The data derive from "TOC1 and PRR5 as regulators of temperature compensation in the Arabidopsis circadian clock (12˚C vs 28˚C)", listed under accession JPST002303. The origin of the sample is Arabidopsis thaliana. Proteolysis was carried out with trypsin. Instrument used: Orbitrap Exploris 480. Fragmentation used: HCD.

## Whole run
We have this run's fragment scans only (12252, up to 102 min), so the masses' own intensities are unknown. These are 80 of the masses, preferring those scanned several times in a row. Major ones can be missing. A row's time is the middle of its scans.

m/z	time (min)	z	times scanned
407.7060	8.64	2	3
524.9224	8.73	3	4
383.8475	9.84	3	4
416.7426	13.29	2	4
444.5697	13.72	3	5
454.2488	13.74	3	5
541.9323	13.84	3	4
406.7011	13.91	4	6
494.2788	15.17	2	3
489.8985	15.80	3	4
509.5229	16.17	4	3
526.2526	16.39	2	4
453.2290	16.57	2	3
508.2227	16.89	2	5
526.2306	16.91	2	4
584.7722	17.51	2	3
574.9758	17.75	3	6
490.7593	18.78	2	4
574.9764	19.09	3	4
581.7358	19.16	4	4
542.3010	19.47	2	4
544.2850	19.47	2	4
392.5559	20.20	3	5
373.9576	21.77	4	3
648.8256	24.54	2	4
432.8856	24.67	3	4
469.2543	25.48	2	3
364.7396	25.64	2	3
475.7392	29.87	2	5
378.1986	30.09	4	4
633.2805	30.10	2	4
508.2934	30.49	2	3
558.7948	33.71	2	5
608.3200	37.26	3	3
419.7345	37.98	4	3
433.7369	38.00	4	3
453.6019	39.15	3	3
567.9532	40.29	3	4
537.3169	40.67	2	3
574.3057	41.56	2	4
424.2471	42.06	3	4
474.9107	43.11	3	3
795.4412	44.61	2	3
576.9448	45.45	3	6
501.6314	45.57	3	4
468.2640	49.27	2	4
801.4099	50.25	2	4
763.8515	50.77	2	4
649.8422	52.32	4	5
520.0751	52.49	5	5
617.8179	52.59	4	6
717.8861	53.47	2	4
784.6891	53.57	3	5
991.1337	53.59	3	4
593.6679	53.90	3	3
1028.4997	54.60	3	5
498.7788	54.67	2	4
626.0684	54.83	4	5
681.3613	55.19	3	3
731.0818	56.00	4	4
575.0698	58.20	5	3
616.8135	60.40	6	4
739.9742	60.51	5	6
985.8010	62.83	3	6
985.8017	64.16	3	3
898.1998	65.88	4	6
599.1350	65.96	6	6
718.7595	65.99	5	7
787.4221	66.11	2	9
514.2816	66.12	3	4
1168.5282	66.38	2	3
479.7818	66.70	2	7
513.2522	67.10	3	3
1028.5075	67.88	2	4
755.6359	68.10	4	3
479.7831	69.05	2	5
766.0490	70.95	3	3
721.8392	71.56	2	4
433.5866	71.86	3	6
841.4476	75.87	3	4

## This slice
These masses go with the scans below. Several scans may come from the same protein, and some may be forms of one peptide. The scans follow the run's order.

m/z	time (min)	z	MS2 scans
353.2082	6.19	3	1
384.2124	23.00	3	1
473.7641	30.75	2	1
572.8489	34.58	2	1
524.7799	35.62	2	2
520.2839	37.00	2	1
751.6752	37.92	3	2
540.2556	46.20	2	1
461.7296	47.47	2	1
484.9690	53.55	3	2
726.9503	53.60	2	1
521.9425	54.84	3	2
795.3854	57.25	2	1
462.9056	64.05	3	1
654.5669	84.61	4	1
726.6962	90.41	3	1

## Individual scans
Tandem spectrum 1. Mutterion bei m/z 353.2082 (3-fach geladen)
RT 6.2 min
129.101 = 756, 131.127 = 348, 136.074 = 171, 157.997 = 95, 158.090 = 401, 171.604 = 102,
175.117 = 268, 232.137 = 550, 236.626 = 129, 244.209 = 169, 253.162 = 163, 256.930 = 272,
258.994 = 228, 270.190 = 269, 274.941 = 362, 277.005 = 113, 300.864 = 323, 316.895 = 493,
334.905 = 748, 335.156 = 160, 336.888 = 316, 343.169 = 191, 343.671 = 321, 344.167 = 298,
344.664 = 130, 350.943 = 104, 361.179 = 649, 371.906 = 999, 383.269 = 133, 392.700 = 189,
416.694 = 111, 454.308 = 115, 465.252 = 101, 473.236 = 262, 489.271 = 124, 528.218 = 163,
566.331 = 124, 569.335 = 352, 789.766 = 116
Marked peaks: y1+ 175.12, y2+ 232.14, y3+ 361.18, y4+ 489.27, b2+ 270.19, b3+ 383.27, b4+ 454.31, b5+ 569.34, y1-NH3+ 158.09, y3-H2O+ 343.17, y4-NH3++ 236.63, b2-NH3+ 253.16
Best match: LRIADKEGR (almost certain, 99%)
From: Serine/threonine-protein kinase WNK1 (WNK1, Q9CAV6)

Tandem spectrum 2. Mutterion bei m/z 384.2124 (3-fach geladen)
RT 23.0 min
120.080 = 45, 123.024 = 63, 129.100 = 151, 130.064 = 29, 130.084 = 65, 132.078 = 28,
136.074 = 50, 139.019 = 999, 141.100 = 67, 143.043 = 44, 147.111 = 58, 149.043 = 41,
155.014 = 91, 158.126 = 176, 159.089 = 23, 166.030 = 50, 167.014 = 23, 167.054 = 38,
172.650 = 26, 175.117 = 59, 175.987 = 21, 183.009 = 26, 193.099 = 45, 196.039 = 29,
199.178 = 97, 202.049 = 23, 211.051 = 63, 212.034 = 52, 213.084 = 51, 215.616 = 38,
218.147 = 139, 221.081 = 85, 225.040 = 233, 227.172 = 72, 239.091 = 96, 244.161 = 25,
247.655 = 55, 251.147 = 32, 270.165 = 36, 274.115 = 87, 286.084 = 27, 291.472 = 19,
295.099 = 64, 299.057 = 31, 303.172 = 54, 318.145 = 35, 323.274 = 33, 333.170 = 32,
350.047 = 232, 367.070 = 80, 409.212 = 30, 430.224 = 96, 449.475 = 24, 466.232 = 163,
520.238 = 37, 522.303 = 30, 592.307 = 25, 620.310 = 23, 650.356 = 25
Marked peaks: y1+ 147.11, y2+ 218.15, y3+ 333.17, y4+ 430.22, y4++ 215.62, b4+ 409.21, b5+ 522.30, b6+ 650.36, y1-H2O+ 129.10, y1-NH3+ 130.08
Best match: TLHGLQAPDAK (highly likely, 90%)
From: ATPase 11, plasma membrane-type (AHA11, Q9LV11)

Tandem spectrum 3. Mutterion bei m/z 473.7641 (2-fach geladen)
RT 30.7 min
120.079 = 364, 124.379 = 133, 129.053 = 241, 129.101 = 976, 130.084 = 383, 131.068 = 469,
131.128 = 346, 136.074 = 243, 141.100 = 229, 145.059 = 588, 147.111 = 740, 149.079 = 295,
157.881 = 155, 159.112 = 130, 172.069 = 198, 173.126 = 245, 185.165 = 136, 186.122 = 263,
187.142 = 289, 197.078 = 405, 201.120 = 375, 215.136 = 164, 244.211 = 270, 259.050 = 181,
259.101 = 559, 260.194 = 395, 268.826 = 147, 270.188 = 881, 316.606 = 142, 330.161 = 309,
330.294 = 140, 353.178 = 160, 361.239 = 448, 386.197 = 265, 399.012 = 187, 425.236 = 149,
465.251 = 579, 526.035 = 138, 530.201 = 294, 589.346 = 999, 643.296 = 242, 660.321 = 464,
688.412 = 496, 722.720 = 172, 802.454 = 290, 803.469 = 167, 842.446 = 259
Marked peaks: y1+ 147.11, y2+ 260.19, y3+ 361.24, y5+ 589.35, y6+ 688.41, y7+ 802.45, b2+ 145.06, b3+ 259.10, y1-H2O+ 129.10, y1-NH3+ 130.08, y8-NH3+ 842.45, int(DIT) 330.16
Best match: SGNVDITIK (almost certain, 99%)
From: Serine/threonine-protein kinase WNK1 (WNK1, Q9CAV6)

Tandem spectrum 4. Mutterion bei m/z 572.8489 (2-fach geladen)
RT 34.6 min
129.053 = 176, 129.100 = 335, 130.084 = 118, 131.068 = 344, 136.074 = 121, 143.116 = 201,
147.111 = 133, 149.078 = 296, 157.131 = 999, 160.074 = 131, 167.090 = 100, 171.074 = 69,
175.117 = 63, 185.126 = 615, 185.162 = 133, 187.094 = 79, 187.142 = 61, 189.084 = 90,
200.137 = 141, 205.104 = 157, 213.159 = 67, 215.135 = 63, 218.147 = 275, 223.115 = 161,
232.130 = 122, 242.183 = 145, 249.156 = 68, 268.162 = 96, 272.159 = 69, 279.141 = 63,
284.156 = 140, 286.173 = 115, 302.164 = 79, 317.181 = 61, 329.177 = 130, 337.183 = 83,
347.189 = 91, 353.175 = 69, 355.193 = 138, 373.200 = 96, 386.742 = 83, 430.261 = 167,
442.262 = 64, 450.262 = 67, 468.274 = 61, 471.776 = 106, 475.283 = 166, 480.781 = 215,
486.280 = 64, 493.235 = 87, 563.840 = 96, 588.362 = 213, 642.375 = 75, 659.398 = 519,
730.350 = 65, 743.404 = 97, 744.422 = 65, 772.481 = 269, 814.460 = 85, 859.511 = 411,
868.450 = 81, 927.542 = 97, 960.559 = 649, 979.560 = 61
Marked peaks: y1+ 147.11, y2+ 218.15, y3+ 347.19, y4+ 475.28, y5+ 588.36, y6+ 659.40, y7+ 772.48, y7++ 386.74, y8+ 859.51, y8++ 430.26, y9+ 960.56, y9++ 480.78, b2+ 185.13, b3+ 286.17, b4+ 373.20, b5+ 486.28, b9+ 927.54, y1-H2O+ 129.10, y1-NH3+ 130.08, y2-H2O+ 200.14, y3-H2O+ 329.18, y6-NH3+ 642.38, y9-H2O++ 471.78, b3-H2O+ 268.16, b4-H2O+ 355.19, b5-H2O+ 468.27, a2+ 157.13, precursor-H2O++ 563.84, int(TS-H2O) 171.07, int(LT-CO) 187.14, int(TS) 189.08, int(LT) 215.14, int(LK) 242.18, int(SLA) 272.16, int(ALKE) 442.26
Best match: ALTSLALKEAK (almost certain, 99%)
From: Large ribosomal subunit protein bL12cz (RPL12A, P36210) (or a close relative)

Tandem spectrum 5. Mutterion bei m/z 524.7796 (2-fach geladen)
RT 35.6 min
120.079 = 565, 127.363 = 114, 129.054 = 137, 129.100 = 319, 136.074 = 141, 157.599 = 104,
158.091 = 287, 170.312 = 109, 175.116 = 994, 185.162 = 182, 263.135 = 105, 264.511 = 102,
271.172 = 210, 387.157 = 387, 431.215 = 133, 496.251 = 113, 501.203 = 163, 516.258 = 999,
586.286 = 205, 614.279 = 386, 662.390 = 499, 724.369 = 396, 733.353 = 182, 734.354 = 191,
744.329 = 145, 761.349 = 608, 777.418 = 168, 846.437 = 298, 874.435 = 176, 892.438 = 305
Marked peaks: y1+ 175.12, y6+ 662.39, y7+ 777.42, y8+ 892.44, b3+ 387.16, b5+ 501.20, b6+ 614.28, b7+ 761.35, b8+ 874.44, y1-NH3+ 158.09, y2-NH3+ 271.17, b7-NH3+ 744.33, a6+ 586.29, a7+ 733.35, a8+ 846.44, precursor-NH3++ 516.26, F immonium 120.08
Best match: RDDGGLFLR (almost certain, 99%)
From: Serine/threonine-protein kinase WNK1 (WNK1, Q9CAV6)

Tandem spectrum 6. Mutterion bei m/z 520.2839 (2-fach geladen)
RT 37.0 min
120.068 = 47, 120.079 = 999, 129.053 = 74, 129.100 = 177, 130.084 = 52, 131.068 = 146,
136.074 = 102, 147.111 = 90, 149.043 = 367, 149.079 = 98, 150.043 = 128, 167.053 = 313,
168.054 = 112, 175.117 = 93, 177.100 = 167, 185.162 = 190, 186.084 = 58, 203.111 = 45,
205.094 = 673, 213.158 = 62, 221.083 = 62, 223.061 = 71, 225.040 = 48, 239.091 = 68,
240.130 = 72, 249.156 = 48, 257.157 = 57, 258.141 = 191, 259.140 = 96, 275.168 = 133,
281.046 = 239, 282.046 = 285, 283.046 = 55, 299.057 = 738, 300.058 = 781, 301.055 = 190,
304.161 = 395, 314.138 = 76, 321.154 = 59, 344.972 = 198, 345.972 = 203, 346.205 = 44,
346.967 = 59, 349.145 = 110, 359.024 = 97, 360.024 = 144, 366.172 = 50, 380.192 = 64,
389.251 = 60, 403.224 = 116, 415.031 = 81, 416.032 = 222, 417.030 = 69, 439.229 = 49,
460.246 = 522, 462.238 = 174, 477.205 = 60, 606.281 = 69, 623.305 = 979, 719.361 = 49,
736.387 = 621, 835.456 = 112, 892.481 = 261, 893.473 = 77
Marked peaks: y1+ 147.11, y2+ 275.17, y3+ 346.21, y4+ 403.22, y5+ 460.25, y6+ 623.31, y7+ 736.39, y8+ 835.46, y9+ 892.48, b2+ 205.09, b3+ 304.16, y1-H2O+ 129.10, y1-NH3+ 130.08, y2-H2O+ 257.16, y2-NH3+ 258.14, y6-NH3+ 606.28, y7-NH3+ 719.36, a2+ 177.10, int(VI-CO) 185.16, int(GGA) 186.08, int(VI) 213.16, int(GGAQ) 314.14, int(YGGA) 349.15, F immonium 120.08, Y immonium 136.07
Best match: FGVIYGGAQK (almost certain, 99%)
From: Phosphoserine aminotransferase 1, chloroplastic (PSAT1, Q96255)

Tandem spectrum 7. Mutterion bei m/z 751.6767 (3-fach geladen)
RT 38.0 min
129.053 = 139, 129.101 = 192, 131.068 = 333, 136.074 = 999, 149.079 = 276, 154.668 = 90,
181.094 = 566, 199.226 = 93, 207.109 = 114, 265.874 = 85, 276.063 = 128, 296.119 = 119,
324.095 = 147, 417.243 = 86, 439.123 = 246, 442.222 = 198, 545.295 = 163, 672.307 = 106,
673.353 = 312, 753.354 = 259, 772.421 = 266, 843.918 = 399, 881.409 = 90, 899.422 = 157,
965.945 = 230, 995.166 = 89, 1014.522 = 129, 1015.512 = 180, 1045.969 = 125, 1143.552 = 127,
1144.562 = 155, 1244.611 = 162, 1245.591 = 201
Marked peaks: y3+ 417.24, y4+ 545.30, y5+ 673.35, y6+ 772.42, y8+ 1014.52, y9+ 1143.55, y10+ 1244.61, b2+ 324.10, b3+ 439.12, y7-NH3++ 442.22, y15-NH3++ 899.42, int(PSEKTE) 672.31, Y immonium 136.07, y9+ isotope 1144.56
Best match: YC[Carbamidomethyl]DEPSEKTENQVQQELR (highly likely, 90%)
From: Serine/threonine-protein kinase WNK1 (WNK1, Q9CAV6)

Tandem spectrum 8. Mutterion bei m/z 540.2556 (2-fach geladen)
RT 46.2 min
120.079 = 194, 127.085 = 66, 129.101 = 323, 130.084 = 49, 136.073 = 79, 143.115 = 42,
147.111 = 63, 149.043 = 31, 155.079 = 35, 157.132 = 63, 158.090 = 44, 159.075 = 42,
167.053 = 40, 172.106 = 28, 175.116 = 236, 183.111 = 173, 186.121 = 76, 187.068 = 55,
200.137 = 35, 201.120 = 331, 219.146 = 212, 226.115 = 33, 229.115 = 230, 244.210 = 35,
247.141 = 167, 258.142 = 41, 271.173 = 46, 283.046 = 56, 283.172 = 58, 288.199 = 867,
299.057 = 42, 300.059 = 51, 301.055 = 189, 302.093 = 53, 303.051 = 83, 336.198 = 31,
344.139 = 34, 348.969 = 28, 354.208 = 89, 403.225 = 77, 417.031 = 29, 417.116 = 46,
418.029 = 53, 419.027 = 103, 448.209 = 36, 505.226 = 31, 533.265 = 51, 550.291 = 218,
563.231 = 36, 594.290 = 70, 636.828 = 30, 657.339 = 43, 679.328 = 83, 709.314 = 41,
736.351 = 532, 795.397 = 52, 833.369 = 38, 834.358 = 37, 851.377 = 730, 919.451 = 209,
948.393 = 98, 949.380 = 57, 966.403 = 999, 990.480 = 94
Marked peaks: y1+ 175.12, y2+ 288.20, y3+ 403.23, y4+ 550.29, y5+ 679.33, y6+ 736.35, y7+ 851.38, y8+ 966.40, b2+ 229.12, b3+ 344.14, y1-NH3+ 158.09, y2-NH3+ 271.17, y4-NH3+ 533.27, y7-H2O+ 833.37, y7-NH3+ 834.36, y8-H2O+ 948.39, y8-NH3+ 949.38, a2+ 201.12, int(GE-CO) 159.08, int(GE) 187.07, int(DGE) 302.09, int(DDGE) 417.12, int(EFDL) 505.23, F immonium 120.08
Best match: IDDGEFDLR (almost certain, 99%)
From: Serine/threonine-protein kinase WNK1 (WNK1, Q9CAV6)
Likely also present: VFVPGKAPIDYQGAR (3+, m/z 539.96): b2+ 247.14, y5+ 594.29, y6+ 709.31, y8+ 919.45, y9+ 990.48

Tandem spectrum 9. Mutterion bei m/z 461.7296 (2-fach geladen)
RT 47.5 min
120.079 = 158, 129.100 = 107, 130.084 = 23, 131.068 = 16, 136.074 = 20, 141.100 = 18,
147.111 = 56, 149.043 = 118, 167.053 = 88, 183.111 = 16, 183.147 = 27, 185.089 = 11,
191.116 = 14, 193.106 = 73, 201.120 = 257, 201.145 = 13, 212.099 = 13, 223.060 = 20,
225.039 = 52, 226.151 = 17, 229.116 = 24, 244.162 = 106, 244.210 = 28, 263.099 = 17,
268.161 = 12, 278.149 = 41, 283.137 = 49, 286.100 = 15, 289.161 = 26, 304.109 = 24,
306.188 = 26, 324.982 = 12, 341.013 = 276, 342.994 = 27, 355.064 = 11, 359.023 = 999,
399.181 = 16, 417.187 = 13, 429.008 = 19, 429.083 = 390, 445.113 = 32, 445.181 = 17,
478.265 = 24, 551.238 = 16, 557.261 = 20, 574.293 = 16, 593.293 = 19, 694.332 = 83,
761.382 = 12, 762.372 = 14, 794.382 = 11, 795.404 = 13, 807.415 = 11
Marked peaks: y1+ 147.11, y2+ 278.15, y4+ 478.27, y5+ 593.29, y6+ 694.33, y7+ 807.42, b2+ 229.12, b4+ 445.18, y1-H2O+ 129.10, y1-NH3+ 130.08, a2+ 201.12
Best match: DLTDSLMK (almost certain, 98%)
From: Actin-7 (ACT7, P53492)

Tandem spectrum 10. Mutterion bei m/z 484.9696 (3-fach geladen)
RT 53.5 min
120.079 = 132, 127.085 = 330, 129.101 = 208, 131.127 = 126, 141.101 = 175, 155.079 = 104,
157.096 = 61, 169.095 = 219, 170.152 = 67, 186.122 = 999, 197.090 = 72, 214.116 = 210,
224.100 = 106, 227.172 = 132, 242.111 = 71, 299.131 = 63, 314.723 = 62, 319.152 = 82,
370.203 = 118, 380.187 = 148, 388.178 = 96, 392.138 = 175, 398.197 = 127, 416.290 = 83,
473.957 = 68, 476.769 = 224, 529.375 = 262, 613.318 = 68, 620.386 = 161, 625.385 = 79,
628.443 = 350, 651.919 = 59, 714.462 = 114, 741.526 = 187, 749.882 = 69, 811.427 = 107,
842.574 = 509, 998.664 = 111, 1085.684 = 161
Marked peaks: y3+ 416.29, y4+ 529.38, y5+ 628.44, y5++ 314.72, y6+ 741.53, y7+ 842.57, y9+ 998.66, y10+ 1085.68, y12++ 620.39, b2+ 214.12, y1-H2O+ 129.10, b2-NH3+ 197.09, a2+ 186.12, int(GP-CO) 127.09, int(GP) 155.08, int(VG) 157.10, int(GPS-H2O) 224.10, int(II) 227.17, int(GPS) 242.11, int(GPSG) 299.13
Best match: NVGPSGVTIVIIRK (almost certain, 99%)
From: Phosphoserine aminotransferase 1, chloroplastic (PSAT1, Q96255) (or a close relative)

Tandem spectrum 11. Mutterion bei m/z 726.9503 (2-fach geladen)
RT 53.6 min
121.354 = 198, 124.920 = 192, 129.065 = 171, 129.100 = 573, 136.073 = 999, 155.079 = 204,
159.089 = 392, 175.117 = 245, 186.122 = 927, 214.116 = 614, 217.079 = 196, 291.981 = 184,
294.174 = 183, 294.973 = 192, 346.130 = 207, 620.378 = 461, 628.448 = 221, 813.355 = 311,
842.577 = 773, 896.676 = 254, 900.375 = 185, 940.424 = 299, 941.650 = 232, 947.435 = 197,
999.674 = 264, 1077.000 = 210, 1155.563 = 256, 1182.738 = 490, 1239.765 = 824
Same neutral mass as scan 10, in a different charge state and at about the same time. The peaks in common include scan 10's b2+, y5+, y7+ and y12++.
Marked peaks: y5+ 628.45, y7+ 842.58, y8+ 941.65, y11+ 1182.74, y12+ 1239.77, y12++ 620.38, b2+ 214.12, y1-H2O+ 129.10, a2+ 186.12
Best match: NVGPSGVTIVIIRK (highly likely, 90%)
From: Phosphoserine aminotransferase 1, chloroplastic (PSAT1, Q96255) (or a close relative)

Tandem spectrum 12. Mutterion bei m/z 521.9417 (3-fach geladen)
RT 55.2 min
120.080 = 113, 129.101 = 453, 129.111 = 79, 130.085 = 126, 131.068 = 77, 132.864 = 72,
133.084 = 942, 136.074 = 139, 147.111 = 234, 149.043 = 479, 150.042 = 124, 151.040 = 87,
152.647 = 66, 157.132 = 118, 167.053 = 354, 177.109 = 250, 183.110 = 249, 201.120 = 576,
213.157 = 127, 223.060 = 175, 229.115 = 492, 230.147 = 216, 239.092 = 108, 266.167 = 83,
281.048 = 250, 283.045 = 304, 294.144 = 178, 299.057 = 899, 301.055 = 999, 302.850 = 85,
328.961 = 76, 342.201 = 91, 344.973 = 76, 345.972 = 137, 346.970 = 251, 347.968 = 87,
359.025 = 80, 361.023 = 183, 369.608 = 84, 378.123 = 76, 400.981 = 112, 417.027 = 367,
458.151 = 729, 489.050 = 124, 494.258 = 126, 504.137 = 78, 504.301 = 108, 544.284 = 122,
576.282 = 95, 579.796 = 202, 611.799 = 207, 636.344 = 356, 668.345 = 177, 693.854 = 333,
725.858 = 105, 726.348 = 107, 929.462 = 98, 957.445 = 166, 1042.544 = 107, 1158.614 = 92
Marked peaks: y1+ 147.11, y2+ 294.14, y4+ 494.26, y10++ 576.28, y11++ 611.80, y12++ 668.35, y13++ 725.86, b2+ 229.12, b3+ 342.20, y1-H2O+ 129.10, y1-NH3+ 130.09, y2-CH4SO+ 230.15, y10-CH4SO++ 544.28, y12-CH4SO++ 636.34, y13-CH4SO++ 693.85, a2+ 201.12, R immonium 129.11
Best match: LDLAGRDLTDSLM[Oxidation]K (almost certain, 99%)
From: Actin-7 (ACT7, P53492)

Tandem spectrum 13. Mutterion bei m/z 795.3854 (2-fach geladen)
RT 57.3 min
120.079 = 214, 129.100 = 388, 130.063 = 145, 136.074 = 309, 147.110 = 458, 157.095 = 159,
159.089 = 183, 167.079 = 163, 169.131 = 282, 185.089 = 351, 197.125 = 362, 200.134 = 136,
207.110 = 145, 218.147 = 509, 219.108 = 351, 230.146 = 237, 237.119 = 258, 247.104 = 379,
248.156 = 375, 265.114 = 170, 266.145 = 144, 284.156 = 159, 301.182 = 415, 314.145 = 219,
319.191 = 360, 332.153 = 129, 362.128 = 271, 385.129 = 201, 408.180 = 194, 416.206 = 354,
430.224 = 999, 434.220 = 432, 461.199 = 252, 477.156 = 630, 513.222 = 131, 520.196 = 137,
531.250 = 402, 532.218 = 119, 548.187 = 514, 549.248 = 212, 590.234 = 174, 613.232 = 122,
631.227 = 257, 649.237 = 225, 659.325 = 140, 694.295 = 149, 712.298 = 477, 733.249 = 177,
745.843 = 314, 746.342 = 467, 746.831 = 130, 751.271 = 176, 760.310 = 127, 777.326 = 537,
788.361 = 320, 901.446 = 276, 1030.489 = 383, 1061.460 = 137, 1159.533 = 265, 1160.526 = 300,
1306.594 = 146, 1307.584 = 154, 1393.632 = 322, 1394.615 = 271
Marked peaks: y1+ 147.11, y2+ 218.15, y4+ 430.22, y6+ 659.33, y7+ 788.36, y8+ 901.45, y9+ 1030.49, y10+ 1159.53, y11+ 1306.59, y12+ 1393.63, y13++ 745.84, b2+ 197.13, b3+ 284.16, b10+ 1160.53, y1-H2O+ 129.10, y2-H2O+ 200.13, b3-H2O+ 266.15, a2+ 169.13, int(PSF-H2O) 314.15, int(PSF) 332.15, int(PSFE) 461.20, int(PSFEE) 590.23, F immonium 120.08, y13++ isotope 746.34
Best match: VPSFEELEQTPDAK (almost certain, 99%)
From: Phosphoserine aminotransferase 1, chloroplastic (PSAT1, Q96255)

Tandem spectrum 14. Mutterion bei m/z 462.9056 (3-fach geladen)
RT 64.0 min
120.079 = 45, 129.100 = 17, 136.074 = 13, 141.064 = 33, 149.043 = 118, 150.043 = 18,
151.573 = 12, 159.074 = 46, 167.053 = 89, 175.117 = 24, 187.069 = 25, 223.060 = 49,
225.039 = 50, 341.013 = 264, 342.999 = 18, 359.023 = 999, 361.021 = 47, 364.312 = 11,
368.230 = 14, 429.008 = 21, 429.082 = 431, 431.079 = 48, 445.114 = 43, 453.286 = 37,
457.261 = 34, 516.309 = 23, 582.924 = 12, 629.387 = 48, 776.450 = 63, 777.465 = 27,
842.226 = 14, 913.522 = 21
Marked peaks: y1+ 175.12, y4+ 516.31, y5+ 629.39, y6+ 776.45, y7+ 913.52, y7++ 457.26, b2+ 187.07, a2+ 159.07, F immonium 120.08
Best match: ADDATHFLEVIR (highly likely, 90%)
From: Clathrin heavy chain 2 (CHC2, Q0WLB5)

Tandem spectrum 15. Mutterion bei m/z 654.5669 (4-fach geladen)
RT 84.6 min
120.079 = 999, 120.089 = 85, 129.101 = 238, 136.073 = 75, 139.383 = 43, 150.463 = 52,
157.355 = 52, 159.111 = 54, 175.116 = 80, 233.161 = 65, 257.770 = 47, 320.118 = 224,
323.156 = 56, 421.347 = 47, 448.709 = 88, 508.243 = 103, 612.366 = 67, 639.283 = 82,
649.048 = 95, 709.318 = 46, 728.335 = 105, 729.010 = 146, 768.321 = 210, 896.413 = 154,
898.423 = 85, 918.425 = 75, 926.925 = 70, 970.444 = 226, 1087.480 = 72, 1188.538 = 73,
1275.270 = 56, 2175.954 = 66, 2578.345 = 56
Marked peaks: y1+ 175.12, y4+ 508.24, y5+ 639.28, y6+ 768.32, y7+ 896.41, y7++ 448.71, y15++ 898.42, y16++ 926.93, y17++ 970.44, y20+++ 728.34, b3+ 320.12, y16-NH3++ 918.43, F immonium 120.08
Best match: DGFLGSVSGLGREEDTVKEMFGER (highly likely, 90%)
From: Serine/threonine-protein kinase WNK1 (WNK1, Q9CAV6)

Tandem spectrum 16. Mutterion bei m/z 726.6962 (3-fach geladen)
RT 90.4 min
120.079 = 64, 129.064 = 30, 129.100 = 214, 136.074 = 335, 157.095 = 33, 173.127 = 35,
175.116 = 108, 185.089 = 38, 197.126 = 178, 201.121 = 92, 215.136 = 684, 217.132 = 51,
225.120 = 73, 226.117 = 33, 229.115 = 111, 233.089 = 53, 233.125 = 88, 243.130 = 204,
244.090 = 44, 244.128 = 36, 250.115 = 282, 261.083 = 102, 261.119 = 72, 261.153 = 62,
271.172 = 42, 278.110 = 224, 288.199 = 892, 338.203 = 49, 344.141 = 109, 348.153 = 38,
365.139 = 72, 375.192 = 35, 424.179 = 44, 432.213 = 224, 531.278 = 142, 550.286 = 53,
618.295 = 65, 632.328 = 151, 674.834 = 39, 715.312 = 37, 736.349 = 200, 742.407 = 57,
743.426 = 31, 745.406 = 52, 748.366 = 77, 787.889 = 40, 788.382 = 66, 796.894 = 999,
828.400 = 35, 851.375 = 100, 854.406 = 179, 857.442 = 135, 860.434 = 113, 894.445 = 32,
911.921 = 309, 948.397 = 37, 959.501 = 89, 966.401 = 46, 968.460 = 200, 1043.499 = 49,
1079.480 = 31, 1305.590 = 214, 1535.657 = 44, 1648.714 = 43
Against scan 8, this peptide measures about 1098.57 Da heavier. Shared peaks include scan 8's y1+, y2+, y6+, y7+ and y8+.
Marked peaks: y1+ 175.12, y2+ 288.20, y6+ 736.35, y7+ 851.38, y8+ 966.40, y9+ 1079.48, y10++ 618.30, y11++ 674.83, y12++ 748.37, y13++ 796.89, y14++ 854.41, y15++ 911.92, y16++ 968.46, b2+ 243.13, b9++ 550.29, y2-NH3+ 271.17, y8-H2O+ 948.40, y13-H2O++ 787.89, y13-NH3++ 788.38, b2-H2O+ 225.12, b3-H2O+ 338.20, a2+ 215.14, int(LD-CO) 201.12, int(LD) 229.12, int(LDD) 344.14, F immonium 120.08
Best match: ELLDDPFLRIDDGEFDLR (almost certain, 99%)
From: Serine/threonine-protein kinase WNK1 (WNK1, Q9CAV6)
Likely also present: NYSPYYNTIDDLKDQIVDLTVGNNK (4+, m/z 726.36): y2+ 261.15, b2+ 278.11, b3+ 365.14, y3+ 375.19, y4+ 432.21, y5+ 531.28, y6+ 632.33, y7+ 745.41, y8+ 860.43, y9+ 959.50

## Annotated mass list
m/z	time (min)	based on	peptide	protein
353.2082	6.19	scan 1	LRIADKEGR	WNK1
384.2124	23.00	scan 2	TLHGLQAPDAK	AHA11
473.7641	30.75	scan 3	SGNVDITIK	WNK1
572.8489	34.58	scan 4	ALTSLALKEAK	RPL12A (or a close relative)
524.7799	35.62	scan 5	RDDGGLFLR	WNK1
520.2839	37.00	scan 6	FGVIYGGAQK	PSAT1
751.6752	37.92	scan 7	YC[Carbamidomethyl]DEPSEKTENQVQQELR	WNK1
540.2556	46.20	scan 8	IDDGEFDLR	WNK1
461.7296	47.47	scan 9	DLTDSLMK	ACT7
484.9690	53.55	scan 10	NVGPSGVTIVIIRK	PSAT1 (or a close relative)
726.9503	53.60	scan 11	NVGPSGVTIVIIRK	PSAT1 (or a close relative)
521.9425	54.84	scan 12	LDLAGRDLTDSLM[Oxidation]K	ACT7
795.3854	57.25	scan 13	VPSFEELEQTPDAK	PSAT1
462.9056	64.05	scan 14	ADDATHFLEVIR	CHC2
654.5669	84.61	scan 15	DGFLGSVSGLGREEDTVKEMFGER	WNK1
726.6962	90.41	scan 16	ELLDDPFLRIDDGEFDLR	WNK1

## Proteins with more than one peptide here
- Scans 1, 3, 5, 7, 8, 15 and 16: 7 peptides of Serine/threonine-protein kinase WNK1 (WNK1, Q9CAV6). These scans cover residues 274-291, 386-394, 398-415, 606-623 and 658-681 of its 700 residues.
- Scans 6, 10, 11 and 13: 3 peptides of Phosphoserine aminotransferase 1, chloroplastic (PSAT1, Q96255). These scans cover residues 199-212 and 256-279 of its 430 residues. 1 of the peptides could also come from a close relative.
- Scans 9 and 12: 2 peptides of Actin-7 (ACT7, P53492). These scans cover residues 180-193 of its 377 residues.